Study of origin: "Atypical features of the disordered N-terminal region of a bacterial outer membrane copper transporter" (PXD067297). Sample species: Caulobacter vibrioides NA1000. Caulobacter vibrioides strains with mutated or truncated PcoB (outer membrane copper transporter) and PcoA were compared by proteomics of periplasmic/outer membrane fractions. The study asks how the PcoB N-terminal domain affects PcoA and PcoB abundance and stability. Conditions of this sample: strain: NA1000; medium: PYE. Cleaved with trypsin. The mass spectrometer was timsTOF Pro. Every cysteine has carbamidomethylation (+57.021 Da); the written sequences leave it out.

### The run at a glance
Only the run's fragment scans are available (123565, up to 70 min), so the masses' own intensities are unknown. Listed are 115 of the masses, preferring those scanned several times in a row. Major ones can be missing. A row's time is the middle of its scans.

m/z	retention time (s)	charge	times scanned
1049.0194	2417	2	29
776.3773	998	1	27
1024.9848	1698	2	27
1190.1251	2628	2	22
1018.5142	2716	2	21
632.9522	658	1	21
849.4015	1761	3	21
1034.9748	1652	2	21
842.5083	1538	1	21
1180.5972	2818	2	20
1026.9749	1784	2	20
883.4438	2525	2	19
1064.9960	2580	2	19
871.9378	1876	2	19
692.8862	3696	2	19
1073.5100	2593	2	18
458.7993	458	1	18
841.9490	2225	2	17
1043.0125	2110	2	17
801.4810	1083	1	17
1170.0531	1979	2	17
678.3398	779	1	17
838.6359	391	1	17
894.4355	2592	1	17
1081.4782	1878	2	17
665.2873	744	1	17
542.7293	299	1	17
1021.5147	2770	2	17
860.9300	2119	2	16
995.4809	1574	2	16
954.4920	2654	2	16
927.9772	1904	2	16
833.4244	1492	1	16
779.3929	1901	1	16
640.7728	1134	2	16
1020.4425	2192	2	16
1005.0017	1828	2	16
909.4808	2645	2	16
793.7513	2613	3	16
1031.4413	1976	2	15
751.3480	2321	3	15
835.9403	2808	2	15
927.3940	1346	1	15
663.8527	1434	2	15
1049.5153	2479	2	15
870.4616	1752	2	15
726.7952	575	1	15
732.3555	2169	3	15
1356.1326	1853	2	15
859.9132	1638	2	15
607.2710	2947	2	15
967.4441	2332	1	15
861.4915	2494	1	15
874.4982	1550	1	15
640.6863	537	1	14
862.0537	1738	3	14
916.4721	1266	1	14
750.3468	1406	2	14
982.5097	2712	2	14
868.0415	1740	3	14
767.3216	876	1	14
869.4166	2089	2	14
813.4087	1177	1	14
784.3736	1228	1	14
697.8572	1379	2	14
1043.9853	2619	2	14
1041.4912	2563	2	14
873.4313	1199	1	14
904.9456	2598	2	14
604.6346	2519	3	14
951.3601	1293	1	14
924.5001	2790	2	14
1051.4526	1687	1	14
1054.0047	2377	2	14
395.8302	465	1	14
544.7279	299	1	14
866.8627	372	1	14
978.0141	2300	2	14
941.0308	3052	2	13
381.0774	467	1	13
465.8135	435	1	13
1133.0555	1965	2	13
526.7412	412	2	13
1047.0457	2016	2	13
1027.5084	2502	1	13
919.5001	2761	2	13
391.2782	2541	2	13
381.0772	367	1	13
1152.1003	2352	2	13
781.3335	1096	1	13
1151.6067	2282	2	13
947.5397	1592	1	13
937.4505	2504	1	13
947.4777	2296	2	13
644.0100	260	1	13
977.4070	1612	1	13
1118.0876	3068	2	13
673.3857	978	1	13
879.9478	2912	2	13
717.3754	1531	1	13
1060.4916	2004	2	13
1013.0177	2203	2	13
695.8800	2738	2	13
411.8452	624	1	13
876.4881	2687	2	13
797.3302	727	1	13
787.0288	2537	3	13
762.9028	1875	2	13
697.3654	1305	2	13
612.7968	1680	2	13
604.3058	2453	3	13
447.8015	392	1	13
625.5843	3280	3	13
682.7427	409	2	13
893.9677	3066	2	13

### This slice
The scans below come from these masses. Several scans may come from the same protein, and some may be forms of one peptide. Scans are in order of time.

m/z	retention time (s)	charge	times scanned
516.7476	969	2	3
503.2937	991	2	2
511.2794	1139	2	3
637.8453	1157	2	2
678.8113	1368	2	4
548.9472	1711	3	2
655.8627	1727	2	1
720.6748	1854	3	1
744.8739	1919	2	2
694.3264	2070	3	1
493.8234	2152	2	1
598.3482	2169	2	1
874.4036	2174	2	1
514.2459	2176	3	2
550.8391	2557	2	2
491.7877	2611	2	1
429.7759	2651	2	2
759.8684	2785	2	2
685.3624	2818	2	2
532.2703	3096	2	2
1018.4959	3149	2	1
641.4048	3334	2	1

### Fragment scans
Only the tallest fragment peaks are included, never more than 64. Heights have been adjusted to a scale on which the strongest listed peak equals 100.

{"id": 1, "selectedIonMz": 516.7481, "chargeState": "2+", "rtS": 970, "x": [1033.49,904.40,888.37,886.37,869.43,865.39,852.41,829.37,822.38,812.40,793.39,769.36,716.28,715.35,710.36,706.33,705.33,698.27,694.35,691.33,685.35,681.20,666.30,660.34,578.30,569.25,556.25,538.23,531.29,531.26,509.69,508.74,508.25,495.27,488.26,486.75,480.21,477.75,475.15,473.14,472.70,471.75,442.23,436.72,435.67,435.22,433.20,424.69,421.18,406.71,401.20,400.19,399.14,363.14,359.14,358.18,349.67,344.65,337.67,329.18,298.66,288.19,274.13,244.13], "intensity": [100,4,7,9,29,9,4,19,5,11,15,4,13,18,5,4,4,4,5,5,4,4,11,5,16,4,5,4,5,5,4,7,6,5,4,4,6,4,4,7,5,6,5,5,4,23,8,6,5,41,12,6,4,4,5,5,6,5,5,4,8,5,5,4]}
First choice: YGPHTCIGK
Probability correct: 0.99
Fragment matches:
* 578.30 = y5
* 715.35 = y6
* 358.18 = y6^2
* 812.40 = y7
* 406.71 = y7^2
* 869.43 = y8
* 435.22 = y8^2
* 556.25 = b5
* 716.28 = b6
* 829.37 = b7
* 886.37 = b8
* 852.41 = y8-17
* 538.23 = b5-18
* 698.27 = b6-18
* 399.14 = internal HTC
* 666.30 = internal PHTCIG

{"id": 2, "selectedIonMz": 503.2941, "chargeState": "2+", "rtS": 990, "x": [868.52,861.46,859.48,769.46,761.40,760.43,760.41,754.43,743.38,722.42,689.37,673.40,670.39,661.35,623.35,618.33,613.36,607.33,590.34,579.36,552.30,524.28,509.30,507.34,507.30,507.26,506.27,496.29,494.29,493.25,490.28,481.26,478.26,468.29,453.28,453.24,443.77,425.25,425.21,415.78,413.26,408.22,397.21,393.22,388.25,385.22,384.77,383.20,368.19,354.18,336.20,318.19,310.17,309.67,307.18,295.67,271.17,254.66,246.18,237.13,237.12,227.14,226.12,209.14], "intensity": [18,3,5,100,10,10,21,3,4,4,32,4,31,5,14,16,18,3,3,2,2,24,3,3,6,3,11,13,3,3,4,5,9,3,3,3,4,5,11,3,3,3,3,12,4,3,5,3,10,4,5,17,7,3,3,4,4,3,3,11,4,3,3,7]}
First choice: HVVGPQAAVK
Probability correct: 0.99
Fragment matches:
* 246.18 = y2
* 388.25 = y4
* 613.36 = y6
* 670.39 = y7
* 769.46 = y8
* 868.52 = y9
* 237.13 = b2
* 336.20 = b3
* 393.22 = b4
* 490.28 = b5
* 618.33 = b6
* 309.67 = b6^2
* 689.37 = b7
* 760.41 = b8
* 859.48 = b9
* 318.19 = b3-18
* 743.38 = b8-17
* 209.14 = a2
* 590.34 = a6
* 494.29 = p-18^2
* 226.12 = internal PQ
* 354.18 = internal GPQA
* 368.19 = internal PQAA

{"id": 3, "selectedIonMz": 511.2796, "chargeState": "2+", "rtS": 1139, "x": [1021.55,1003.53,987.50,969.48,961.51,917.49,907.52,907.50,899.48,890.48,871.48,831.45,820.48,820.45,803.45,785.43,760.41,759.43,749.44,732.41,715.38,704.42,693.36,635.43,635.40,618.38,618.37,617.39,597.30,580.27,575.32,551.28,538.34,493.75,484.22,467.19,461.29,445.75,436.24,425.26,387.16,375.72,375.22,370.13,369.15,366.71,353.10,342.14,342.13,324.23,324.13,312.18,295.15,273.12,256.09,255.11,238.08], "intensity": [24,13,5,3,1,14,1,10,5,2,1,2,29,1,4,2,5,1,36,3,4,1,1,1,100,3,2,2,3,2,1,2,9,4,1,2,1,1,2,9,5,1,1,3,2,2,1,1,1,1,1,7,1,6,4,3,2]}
First choice: NSANPLIHR
Probability correct: 0.99
Fragment matches:
* 312.18 = y2
* 425.26 = y3
* 538.34 = y4
* 635.40 = y5
* 749.44 = y6
* 375.22 = y6^2
* 820.48 = y7
* 907.50 = y8
* 273.12 = b3
* 387.16 = b4
* 484.22 = b5
* 597.30 = b6
* 295.15 = y2-17
* 618.37 = y5-17
* 732.41 = y6-17
* 366.71 = y6-17^2
* 803.45 = y7-17
* 890.48 = y8-17
* 255.11 = b3-18
* 256.09 = b3-17
* 369.15 = b4-18
* 370.13 = b4-17
* 467.19 = b5-17
* 580.27 = b6-17
* 693.36 = b7-17
* 1021.55 = p
* 324.23 = internal PLI
* 461.29 = internal PLIH

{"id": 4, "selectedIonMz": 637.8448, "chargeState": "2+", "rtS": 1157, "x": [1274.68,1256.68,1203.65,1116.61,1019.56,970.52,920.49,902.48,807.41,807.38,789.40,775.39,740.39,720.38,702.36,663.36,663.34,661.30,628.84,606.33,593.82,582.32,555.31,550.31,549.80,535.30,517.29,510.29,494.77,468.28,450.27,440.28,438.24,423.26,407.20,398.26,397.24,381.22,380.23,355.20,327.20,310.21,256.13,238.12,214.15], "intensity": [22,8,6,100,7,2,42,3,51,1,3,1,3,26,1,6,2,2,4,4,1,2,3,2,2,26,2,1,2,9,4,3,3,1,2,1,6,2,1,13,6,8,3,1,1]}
First choice: ASPVLSGGAPGPHK
Probability correct: 0.99
Fragment matches:
* 381.22 = y3
* 438.24 = y4
* 535.30 = y5
* 606.33 = y6
* 663.36 = y7
* 720.38 = y8
* 807.41 = y9
* 920.49 = y10
* 1019.56 = y11
* 510.29 = y11^2
* 1116.61 = y12
* 1203.65 = y13
* 256.13 = b3
* 355.20 = b4
* 468.28 = b5
* 555.31 = b6
* 740.39 = b9
* 789.40 = y9-18
* 902.48 = y10-18
* 549.80 = y12-18^2
* 238.12 = b3-18
* 450.27 = b5-18
* 327.20 = a4
* 440.28 = a5
* 628.84 = p-18^2
* 1274.68 = p
* 310.21 = internal PVL
* 397.24 = internal SPVL
* 550.31 = y12-18^2+i

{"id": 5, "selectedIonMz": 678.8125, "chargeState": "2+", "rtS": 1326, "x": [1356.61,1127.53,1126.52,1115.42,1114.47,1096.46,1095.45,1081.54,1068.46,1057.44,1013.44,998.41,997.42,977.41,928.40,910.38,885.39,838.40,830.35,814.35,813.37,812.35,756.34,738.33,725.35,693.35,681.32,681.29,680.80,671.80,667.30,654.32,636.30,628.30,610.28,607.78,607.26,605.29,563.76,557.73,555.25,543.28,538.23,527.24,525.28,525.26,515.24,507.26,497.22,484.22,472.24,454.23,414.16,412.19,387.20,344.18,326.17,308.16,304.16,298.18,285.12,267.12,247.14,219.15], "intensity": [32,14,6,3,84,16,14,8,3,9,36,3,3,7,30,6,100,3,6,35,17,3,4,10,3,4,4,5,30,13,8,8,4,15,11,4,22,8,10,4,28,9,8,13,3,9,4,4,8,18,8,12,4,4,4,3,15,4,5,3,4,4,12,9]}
First choice: ETLQACVAHAQE
Probability correct: 0.99
Fragment matches:
* 484.22 = y4
* 555.25 = y5
* 654.32 = y6
* 814.35 = y7
* 885.39 = y8
* 1013.44 = y9
* 1126.52 = y10
* 563.76 = y10^2
* 344.18 = b3
* 472.24 = b4
* 543.28 = b5
* 605.29 = b11^2
* 538.23 = y5-17
* 636.30 = y6-18
* 326.17 = b3-18
* 454.23 = b4-18
* 525.26 = b5-18
* 497.22 = b9-17^2
* 1356.61 = p

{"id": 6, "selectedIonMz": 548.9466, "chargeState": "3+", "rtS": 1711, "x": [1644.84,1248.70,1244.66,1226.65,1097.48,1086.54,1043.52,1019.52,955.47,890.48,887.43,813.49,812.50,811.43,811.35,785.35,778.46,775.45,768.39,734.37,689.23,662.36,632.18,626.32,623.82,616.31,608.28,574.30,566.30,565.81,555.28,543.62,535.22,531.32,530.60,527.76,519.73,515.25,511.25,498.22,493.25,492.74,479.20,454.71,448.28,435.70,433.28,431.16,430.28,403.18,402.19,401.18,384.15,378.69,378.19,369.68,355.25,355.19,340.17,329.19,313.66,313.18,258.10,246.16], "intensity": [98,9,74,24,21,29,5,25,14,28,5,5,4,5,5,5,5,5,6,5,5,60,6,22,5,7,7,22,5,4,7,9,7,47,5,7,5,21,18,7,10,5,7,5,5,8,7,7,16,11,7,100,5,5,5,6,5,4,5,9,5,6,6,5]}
First choice: REDPKEDLMTAIAR
Probability correct: 0.99
Fragment matches:
* 246.16 = y2
* 430.28 = y4
* 531.32 = y5
* 662.36 = y6
* 775.45 = y7
* 890.48 = y8
* 1019.52 = y9
* 574.30 = y10^2
* 1244.66 = y11
* 401.18 = b3
* 498.22 = b4
* 626.32 = b5
* 313.66 = b5^2
* 378.19 = b6^2
* 435.70 = b7^2
* 608.28 = b10^2
* 565.81 = y10-17^2
* 1226.65 = y11-18
* 384.15 = b3-17
* 1097.48 = b9-17
* 1644.84 = p
* 566.30 = y10-17^2+i

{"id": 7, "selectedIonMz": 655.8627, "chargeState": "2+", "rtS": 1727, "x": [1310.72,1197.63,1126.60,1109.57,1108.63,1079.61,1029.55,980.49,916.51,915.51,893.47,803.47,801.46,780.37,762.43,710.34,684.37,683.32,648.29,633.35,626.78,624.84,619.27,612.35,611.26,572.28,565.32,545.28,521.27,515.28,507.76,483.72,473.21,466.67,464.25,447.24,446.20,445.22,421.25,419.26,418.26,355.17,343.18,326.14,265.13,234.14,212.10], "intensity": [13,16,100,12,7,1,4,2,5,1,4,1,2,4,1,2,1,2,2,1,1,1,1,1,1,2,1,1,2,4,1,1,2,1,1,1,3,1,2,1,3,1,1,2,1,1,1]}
First choice: IAPNNFVHAISK
Probability correct: 0.99
Fragment matches:
* 234.14 = y2
* 418.26 = y4
* 801.46 = y7
* 915.51 = y8
* 1029.55 = y9
* 515.28 = y9^2
* 1126.60 = y10
* 1197.63 = y11
* 893.47 = b8
* 447.24 = b8^2
* 1109.57 = y10-17
* 1310.72 = p
* 212.10 = internal PN
* 421.25 = internal VHAI
* 473.21 = internal PNNF
* 572.28 = internal PNNFV

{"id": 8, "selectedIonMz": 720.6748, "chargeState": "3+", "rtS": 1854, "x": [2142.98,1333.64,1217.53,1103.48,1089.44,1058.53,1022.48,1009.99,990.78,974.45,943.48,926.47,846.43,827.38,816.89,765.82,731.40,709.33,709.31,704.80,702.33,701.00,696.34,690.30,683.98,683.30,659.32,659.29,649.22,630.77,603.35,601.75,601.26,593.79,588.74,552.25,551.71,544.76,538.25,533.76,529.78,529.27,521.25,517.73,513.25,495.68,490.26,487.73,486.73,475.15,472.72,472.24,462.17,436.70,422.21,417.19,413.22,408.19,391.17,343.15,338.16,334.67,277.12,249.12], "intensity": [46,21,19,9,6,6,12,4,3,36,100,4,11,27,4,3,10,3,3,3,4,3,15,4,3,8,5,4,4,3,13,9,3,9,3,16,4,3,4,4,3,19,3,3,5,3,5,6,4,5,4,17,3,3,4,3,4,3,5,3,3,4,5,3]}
First choice: AANRDPAMFENPDQLDVTR
Probability correct: 0.99
Fragment matches:
* 490.26 = y4
* 603.35 = y5
* 731.40 = y6
* 846.43 = y7
* 943.48 = y8
* 472.24 = y8^2
* 529.27 = y9^2
* 593.79 = y10^2
* 1333.64 = y11
* 816.89 = y14^2
* 413.22 = b4
* 696.34 = b7
* 827.38 = b8
* 974.45 = b9
* 487.73 = b9^2
* 1103.48 = b10
* 552.25 = b10^2
* 1217.53 = b11
* 926.47 = y8-17
* 249.12 = internal FE-28
* 277.12 = internal FE

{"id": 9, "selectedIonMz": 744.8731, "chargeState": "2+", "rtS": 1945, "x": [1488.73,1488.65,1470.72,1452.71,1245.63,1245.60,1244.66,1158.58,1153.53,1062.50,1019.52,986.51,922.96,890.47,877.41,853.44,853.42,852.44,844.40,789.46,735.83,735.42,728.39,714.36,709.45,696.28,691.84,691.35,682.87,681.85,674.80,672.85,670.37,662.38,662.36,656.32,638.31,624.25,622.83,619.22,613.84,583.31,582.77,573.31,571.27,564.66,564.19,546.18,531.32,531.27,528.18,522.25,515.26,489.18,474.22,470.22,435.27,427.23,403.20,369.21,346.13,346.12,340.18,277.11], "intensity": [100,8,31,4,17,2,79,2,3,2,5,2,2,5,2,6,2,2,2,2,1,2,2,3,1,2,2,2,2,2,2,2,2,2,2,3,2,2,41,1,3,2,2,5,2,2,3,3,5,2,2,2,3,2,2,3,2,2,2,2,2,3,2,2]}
Against scan 6, the neutral mass is about 156.09 Da lighter. The peaks in common include that scan's y5, y6, y8, y9 and y11.
First choice: EDPKEDLMTAIAR
Probability correct: 0.90
Fragment matches:
* 531.32 = y5
* 662.36 = y6
* 890.47 = y8
* 1019.52 = y9
* 1244.66 = y11
* 622.83 = y11^2
* 470.22 = b4
* 613.84 = y11-18^2
* 696.28 = b6-18
* 1488.73 = p
* 583.31 = internal PKEDL

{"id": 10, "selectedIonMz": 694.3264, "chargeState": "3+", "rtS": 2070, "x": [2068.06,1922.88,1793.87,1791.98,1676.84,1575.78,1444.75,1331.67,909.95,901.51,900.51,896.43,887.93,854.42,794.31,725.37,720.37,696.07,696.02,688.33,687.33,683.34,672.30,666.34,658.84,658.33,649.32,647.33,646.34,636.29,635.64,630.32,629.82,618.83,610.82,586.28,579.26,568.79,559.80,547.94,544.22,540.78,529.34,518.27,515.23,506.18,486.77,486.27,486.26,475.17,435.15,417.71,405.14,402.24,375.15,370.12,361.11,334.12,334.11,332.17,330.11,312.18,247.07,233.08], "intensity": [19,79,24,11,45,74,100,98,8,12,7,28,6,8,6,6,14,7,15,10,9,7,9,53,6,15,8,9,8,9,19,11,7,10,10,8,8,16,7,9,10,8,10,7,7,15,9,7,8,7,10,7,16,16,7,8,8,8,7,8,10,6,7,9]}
First choice: ASMDTMINMDAPHHLQLR
Probability correct: 0.99
Fragment matches:
* 529.34 = y4
* 402.24 = y6^2
* 900.51 = y7
* 486.27 = y8^2
* 1331.67 = y11
* 666.34 = y11^2
* 1444.75 = y12
* 1575.78 = y13
* 1676.84 = y14
* 896.43 = y15^2
* 1922.88 = y16
* 405.14 = b4
* 506.18 = b5
* 887.93 = y15-17^2
* 688.33 = p-18^3
* 247.07 = internal MD
* 334.11 = internal SMD
* 361.11 = internal NMD
* 435.15 = internal SMDT
* 486.77 = y8^2+i

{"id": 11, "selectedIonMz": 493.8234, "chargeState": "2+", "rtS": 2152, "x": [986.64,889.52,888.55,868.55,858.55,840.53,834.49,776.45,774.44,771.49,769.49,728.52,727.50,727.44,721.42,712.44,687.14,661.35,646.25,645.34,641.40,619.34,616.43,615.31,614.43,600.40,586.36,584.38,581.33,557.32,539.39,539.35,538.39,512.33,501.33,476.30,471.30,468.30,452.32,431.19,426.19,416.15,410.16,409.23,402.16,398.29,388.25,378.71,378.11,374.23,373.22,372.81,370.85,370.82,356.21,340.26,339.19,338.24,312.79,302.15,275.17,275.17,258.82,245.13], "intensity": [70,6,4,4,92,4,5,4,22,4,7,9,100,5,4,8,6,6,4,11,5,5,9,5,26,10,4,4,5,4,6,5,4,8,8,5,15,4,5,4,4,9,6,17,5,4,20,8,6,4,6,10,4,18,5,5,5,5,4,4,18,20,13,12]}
First choice: KMLLLLGAK
Probability correct: 0.99
Fragment matches:
* 275.17 = y3
* 388.25 = y4
* 501.33 = y5
* 614.43 = y6
* 727.50 = y7
* 858.55 = y8
* 373.22 = b3
* 769.49 = b7
* 840.53 = b8
* 356.21 = b3-17
* 468.30 = b4-18
* 986.64 = p
* 471.30 = internal MLLL

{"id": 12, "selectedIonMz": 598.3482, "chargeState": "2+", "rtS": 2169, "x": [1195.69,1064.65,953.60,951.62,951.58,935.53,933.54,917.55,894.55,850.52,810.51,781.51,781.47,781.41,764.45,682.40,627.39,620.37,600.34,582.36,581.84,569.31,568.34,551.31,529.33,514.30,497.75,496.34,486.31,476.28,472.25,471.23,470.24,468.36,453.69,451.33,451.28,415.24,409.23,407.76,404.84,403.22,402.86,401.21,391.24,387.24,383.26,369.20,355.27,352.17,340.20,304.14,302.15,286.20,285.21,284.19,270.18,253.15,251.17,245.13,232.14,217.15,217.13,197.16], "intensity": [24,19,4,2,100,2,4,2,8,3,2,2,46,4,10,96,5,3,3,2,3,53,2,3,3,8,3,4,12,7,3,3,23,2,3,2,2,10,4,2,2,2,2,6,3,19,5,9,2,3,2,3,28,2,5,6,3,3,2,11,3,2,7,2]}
First choice: MIGLVIVTHGR
Probability correct: 0.99
Fragment matches:
* 232.14 = y2
* 369.20 = y3
* 470.24 = y4
* 569.31 = y5
* 682.40 = y6
* 781.47 = y7
* 391.24 = y7^2
* 894.55 = y8
* 951.58 = y9
* 476.28 = y9^2
* 1064.65 = y10
* 245.13 = b2
* 302.15 = b3
* 415.24 = b4
* 514.30 = b5
* 627.39 = b6
* 352.17 = y3-17
* 551.31 = y5-18
* 764.45 = y7-17
* 387.24 = a4
* 1195.69 = p
* 270.18 = internal GLV
* 383.26 = internal IGLV

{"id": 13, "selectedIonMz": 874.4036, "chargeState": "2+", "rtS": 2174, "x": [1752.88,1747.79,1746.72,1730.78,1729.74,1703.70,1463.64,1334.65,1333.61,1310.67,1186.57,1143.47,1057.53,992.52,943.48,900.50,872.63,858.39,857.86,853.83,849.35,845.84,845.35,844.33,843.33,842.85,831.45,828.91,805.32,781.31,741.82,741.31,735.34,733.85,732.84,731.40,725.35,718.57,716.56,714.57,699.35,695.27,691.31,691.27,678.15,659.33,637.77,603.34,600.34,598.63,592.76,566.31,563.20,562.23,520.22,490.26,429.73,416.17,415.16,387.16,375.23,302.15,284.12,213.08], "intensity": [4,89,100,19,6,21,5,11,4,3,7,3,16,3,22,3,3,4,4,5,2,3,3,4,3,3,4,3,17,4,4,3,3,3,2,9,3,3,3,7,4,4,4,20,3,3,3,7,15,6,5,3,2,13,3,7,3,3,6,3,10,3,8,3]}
Relative to scan 8, this peptide measures about 412.21 Da lighter. Recurring here: scan 8's y4, y5, y6 and y8. Shifted by that mass: that scan's b7 to 284.12 (b3 here), b8 to 415.16 (b4 here), b9 to 562.23 (b5 here), b10 to 691.27 (b6 here), b11 to 805.32 (b7 here).
First choice: DPAMFENPDQLDVTR
Probability correct: 0.99
Fragment matches:
* 375.23 = y3
* 490.26 = y4
* 603.34 = y5
* 731.40 = y6
* 943.48 = y8
* 1057.53 = y9
* 1186.57 = y10
* 732.84 = y12^2
* 213.08 = b2
* 284.12 = b3
* 415.16 = b4
* 562.23 = b5
* 691.27 = b6
* 805.32 = b7
* 1747.79 = p

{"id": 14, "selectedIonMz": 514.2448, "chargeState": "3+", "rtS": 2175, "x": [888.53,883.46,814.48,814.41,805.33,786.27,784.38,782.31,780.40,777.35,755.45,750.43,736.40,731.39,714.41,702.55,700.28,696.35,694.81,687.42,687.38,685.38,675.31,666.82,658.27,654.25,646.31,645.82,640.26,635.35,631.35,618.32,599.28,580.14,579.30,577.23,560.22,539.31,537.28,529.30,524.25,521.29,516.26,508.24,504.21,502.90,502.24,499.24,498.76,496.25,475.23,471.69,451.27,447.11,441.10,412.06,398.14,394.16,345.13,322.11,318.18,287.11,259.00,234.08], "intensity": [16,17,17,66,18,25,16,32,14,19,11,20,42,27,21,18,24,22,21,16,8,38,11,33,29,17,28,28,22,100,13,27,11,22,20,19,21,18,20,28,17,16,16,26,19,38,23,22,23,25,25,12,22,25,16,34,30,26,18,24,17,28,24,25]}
First choice: EHMPYFTPSYLR
Probability correct: 0.90
Fragment matches:
* 451.27 = y3
* 635.35 = y5
* 318.18 = y5^2
* 736.40 = y6
* 883.46 = y7
* 398.14 = b3
* 658.27 = b5
* 805.33 = b6
* 618.32 = y5-17
* 640.26 = b5-18
* 508.24 = p-18^3

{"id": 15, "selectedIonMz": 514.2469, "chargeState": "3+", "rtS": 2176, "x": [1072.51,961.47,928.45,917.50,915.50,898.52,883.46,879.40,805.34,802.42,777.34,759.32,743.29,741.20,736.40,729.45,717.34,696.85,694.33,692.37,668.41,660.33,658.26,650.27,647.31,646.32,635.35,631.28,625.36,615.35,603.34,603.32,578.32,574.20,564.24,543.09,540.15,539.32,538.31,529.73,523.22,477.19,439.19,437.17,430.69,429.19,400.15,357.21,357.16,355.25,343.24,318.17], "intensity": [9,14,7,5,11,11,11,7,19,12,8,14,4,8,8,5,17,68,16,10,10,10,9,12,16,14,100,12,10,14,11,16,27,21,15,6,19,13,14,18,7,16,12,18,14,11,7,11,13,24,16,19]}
Same precursor as scan 14 and at about the same time. Shared peaks include scan 14's b5, b6, y5, y6 and y7.
First choice: EHMPYFTPSYLR
Probability correct: 0.90
Fragment matches:
* 538.31 = y4
* 635.35 = y5
* 736.40 = y6
* 883.46 = y7
* 658.26 = b5
* 805.34 = b6
* 477.19 = b4-18
* 777.34 = a6

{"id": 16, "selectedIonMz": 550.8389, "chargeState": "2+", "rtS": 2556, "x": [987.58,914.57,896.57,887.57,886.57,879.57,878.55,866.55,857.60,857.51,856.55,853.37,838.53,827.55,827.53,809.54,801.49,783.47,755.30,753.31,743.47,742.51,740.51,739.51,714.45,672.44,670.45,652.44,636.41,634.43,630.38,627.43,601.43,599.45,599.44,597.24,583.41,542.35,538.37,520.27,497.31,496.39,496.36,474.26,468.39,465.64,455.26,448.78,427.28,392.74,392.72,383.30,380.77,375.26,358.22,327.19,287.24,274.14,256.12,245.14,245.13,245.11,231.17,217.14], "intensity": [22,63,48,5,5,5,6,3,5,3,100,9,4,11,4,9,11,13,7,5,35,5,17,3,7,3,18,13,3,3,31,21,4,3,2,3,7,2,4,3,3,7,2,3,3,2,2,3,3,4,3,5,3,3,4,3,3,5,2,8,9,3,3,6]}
First choice: not identified

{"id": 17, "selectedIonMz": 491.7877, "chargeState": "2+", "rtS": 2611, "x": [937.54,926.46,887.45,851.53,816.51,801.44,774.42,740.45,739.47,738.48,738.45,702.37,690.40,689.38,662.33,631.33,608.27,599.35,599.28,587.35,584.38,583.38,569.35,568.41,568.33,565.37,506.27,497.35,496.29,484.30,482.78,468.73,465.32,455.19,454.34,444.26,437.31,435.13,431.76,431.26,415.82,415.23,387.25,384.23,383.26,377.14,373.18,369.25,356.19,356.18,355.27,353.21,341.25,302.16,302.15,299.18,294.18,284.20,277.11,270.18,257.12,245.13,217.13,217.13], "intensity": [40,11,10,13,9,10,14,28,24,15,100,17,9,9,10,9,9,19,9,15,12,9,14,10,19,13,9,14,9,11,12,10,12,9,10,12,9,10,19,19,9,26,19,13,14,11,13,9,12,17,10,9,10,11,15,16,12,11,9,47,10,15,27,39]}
Compared with scan 12, the neutral mass is about 213.12 Da lighter. Recurring here: that scan's b2, b3 and b4. Shifted by that mass: scan 12's y4 to 257.12 (y2 here), y5 to 356.19 (y3 here), y7 to 568.33 (y5 here), y9 to 738.45 (y7 here), y10 to 851.53 (y8 here).
First choice: MIGLVIVTH
Probability correct: 0.99
Fragment matches:
* 257.12 = y2
* 356.19 = y3
* 568.33 = y5
* 738.45 = y7
* 851.53 = y8
* 245.13 = b2
* 302.15 = b3
* 415.23 = b4
* 496.29 = b5-18
* 217.13 = a2
* 482.78 = p-18^2
* 270.18 = internal GLV
* 284.20 = internal IGL

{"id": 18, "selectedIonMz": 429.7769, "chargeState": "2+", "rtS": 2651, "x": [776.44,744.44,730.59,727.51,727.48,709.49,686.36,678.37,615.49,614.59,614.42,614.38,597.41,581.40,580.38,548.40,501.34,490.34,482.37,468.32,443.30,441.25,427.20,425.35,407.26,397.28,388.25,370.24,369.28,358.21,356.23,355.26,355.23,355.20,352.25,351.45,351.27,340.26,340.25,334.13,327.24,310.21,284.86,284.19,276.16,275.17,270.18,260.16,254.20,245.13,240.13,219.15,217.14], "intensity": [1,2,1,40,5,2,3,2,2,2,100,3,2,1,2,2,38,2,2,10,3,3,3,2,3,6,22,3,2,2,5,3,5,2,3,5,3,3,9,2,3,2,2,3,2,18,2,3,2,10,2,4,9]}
Relative to scan 11, this peptide measures about 128.09 Da lighter. The peaks in common include that scan's y3, y4, y5, y6 and y7. Moved by the same mass: scan 11's b3 to 245.13 (b2 here).
First choice: MLLLLGAK
Probability correct: 0.99
Fragment matches:
* 275.17 = y3
* 388.25 = y4
* 501.34 = y5
* 614.42 = y6
* 727.51 = y7
* 245.13 = b2
* 358.21 = b3
* 370.24 = y4-18
* 217.14 = a2
* 355.23 = internal LLGA
* 397.28 = internal LLLG

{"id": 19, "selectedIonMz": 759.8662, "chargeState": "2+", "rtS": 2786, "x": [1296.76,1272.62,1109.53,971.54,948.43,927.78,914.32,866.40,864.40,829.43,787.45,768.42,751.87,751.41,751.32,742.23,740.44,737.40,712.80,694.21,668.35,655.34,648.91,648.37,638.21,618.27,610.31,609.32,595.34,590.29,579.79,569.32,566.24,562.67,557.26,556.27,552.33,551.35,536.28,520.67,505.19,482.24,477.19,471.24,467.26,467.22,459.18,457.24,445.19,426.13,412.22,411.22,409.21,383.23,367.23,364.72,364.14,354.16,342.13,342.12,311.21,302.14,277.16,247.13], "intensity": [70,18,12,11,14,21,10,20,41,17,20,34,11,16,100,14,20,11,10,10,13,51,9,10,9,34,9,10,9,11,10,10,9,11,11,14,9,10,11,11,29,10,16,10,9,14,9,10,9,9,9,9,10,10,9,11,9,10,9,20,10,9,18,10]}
First choice: AQLDGAVLPDEYLD
Probability correct: 0.80
Fragment matches:
* 247.13 = y2
* 751.32 = y6
* 864.40 = y7
* 556.27 = b6
* 655.34 = b7
* 768.42 = b8
* 1109.53 = b11
* 1272.62 = b12
* 467.22 = b5-18
* 751.41 = b8-17
* 342.13 = internal PDE
* 505.19 = internal PDEY
* 618.27 = internal PDEYL

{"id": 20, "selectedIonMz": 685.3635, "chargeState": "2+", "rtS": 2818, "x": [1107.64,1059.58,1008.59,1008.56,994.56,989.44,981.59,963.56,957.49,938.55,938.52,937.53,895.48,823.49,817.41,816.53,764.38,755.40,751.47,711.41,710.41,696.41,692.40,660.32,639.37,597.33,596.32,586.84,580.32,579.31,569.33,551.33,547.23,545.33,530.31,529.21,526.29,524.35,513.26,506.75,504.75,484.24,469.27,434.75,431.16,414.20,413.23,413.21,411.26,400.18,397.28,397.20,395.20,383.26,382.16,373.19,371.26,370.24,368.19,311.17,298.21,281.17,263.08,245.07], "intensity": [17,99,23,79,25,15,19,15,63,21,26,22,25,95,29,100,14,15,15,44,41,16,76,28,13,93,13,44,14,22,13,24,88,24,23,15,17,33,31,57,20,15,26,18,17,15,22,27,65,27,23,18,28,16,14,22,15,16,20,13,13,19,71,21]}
First choice: LIADPSLLGGAVDE
Probability correct: 0.99
Fragment matches:
* 263.08 = y2
* 547.23 = y6
* 660.32 = y7
* 957.49 = y10
* 298.21 = b3
* 413.23 = b4
* 597.33 = b6
* 710.41 = b7
* 823.49 = b8
* 937.53 = b10
* 1008.56 = b11
* 1107.64 = b12
* 529.21 = y6-18
* 755.40 = y8-18
* 579.31 = b6-18
* 692.40 = b7-18
* 569.33 = a6
* 397.20 = internal IADP
* 411.26 = internal PSLL

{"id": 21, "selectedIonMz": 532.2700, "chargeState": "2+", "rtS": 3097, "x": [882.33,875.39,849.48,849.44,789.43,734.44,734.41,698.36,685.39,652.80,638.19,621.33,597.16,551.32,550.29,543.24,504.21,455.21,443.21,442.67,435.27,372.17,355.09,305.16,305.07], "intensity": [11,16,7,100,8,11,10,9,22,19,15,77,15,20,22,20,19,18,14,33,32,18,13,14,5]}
First choice: DVDLADIFR
Probability correct: 0.99
Fragment matches:
* 435.27 = y3
* 550.29 = y4
* 621.33 = y5
* 734.41 = y6
* 849.44 = y7
* 443.21 = b4
* 305.16 = y2-17

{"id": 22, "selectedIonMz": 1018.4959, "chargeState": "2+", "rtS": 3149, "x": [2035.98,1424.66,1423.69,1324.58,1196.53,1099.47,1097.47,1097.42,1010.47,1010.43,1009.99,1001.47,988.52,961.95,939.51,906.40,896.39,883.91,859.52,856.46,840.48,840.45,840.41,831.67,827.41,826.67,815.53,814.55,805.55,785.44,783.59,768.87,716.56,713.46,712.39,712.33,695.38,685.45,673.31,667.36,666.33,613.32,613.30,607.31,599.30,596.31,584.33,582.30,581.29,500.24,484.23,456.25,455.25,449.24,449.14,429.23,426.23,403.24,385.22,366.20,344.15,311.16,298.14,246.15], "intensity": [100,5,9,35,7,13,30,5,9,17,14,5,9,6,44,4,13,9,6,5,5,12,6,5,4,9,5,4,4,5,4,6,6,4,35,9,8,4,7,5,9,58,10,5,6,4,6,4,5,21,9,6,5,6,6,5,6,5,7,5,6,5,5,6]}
First choice: GVIDDIVQVSNDDAFAMAR
Probability correct: 0.99
Fragment matches:
* 666.33 = y6
* 896.39 = y8
* 1010.43 = y9
* 1097.47 = y10
* 1196.53 = y11
* 1324.58 = y12
* 1423.69 = y13
* 712.33 = y13^2
* 768.87 = y14^2
* 883.91 = y16^2
* 500.24 = b5
* 613.32 = b6
* 712.39 = b7
* 840.45 = b8
* 939.51 = b9
* 1424.66 = b14-17
* 1009.99 = p-17^2
* 2035.98 = p
* 344.15 = internal IDD

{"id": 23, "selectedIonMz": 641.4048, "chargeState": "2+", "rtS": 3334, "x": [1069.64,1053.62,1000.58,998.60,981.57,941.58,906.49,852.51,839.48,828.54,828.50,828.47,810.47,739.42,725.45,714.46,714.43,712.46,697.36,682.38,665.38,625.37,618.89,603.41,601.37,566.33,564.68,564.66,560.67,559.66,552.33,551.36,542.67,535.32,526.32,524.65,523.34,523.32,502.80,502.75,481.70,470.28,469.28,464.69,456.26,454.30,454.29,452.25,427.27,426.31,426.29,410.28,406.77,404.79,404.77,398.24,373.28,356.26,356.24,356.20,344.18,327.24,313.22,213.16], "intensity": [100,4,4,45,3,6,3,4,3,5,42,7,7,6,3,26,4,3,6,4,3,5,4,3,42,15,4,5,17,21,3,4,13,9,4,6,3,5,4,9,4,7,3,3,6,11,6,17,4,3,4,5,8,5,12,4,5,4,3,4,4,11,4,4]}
First choice: VIAGLNLPMLIK
Probability correct: 0.99
Fragment matches:
* 373.28 = y3
* 601.37 = y5
* 714.46 = y6
* 828.50 = y7
* 941.58 = y8
* 998.60 = y9
* 1069.64 = y10
* 535.32 = y10^2
* 213.16 = b2
* 454.30 = b5
* 356.26 = y3-17
* 981.57 = y9-17
* 426.31 = a5
* 398.24 = internal GLNL

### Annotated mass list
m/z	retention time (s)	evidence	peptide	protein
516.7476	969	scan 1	YGPHTCIGK	Cytochrome P450 CypX (A0A0H3C733)
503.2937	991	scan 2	HVVGPQAAVK	PTS system, IIA component (A0A0H3C6B5)
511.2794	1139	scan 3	NSANPLIHR	cysteine synthase (A0A0H3CE62)
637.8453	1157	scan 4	ASPVLSGGAPGPHK	cysteine synthase (A0A0H3CE62)
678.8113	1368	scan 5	ETLQACVAHAQE	PTS system, IIA component (A0A0H3C6B5)
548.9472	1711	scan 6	REDPKEDLMTAIAR	Cytochrome P450 CypX (A0A0H3C733)
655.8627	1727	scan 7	IAPNNFVHAISK	Cytochrome P450 CypX (A0A0H3C733)
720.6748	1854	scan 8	AANRDPAMFENPDQLDVTR	Cytochrome P450 CypX (A0A0H3C733)
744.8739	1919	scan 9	EDPKEDLMTAIAR	Cytochrome P450 CypX (A0A0H3C733)
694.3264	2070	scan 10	ASMDTMINMDAPHHLQLR	Cytochrome P450 CypX (A0A0H3C733)
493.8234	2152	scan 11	KMLLLLGAK	cysteine synthase (A0A0H3CE62)
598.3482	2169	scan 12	MIGLVIVTHGR	PTS system, IIA component (A0A0H3C6B5)
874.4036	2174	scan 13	DPAMFENPDQLDVTR	Cytochrome P450 CypX (A0A0H3C733)
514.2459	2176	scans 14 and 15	EHMPYFTPSYLR	Cytochrome P450 CypX (A0A0H3C733)
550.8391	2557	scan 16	unknown	-
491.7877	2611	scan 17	MIGLVIVTH	PTS system, IIA component (A0A0H3C6B5)
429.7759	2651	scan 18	MLLLLGAK	cysteine synthase (A0A0H3CE62)
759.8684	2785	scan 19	AQLDGAVLPDEYLD (uncertain)	Cytochrome P450 CypX (A0A0H3C733), if the peptide is right
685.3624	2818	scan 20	LIADPSLLGGAVDE	Cytochrome P450 CypX (A0A0H3C733)
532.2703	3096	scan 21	DVDLADIFR	Cytochrome P450 CypX (A0A0H3C733)
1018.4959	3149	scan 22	GVIDDIVQVSNDDAFAMAR	cysteine synthase (A0A0H3CE62)
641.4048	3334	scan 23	VIAGLNLPMLIK	PTS system, IIA component (A0A0H3C6B5)

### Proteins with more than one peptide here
- Scans 1, 6, 7, 8, 9, 10, 13, 14, 15, 20 and 21: 10 peptides of Cytochrome P450 CypX (CCNA_00995, A0A0H3C733). These scans cover residues 26-34, 108-125, 127-138, 248-261, 310-323, 361-379, 390-398 and 427-438 of its 444 residues. Scan 19 may belong here too.
- Scans 2, 5, 12, 17 and 23: 5 peptides of PTS system, IIA component (CCNA_00240, A0A0H3C6B5). These scans cover residues 1-11, 22-31, 88-99 and 107-118 of its 135 residues.
- Scans 3, 4, 11, 18 and 22: 5 peptides of cysteine synthase (CCNA_03740, A0A0H3CE62). These scans cover residues 124-132, 167-175, 226-239 and 255-273 of its 328 residues.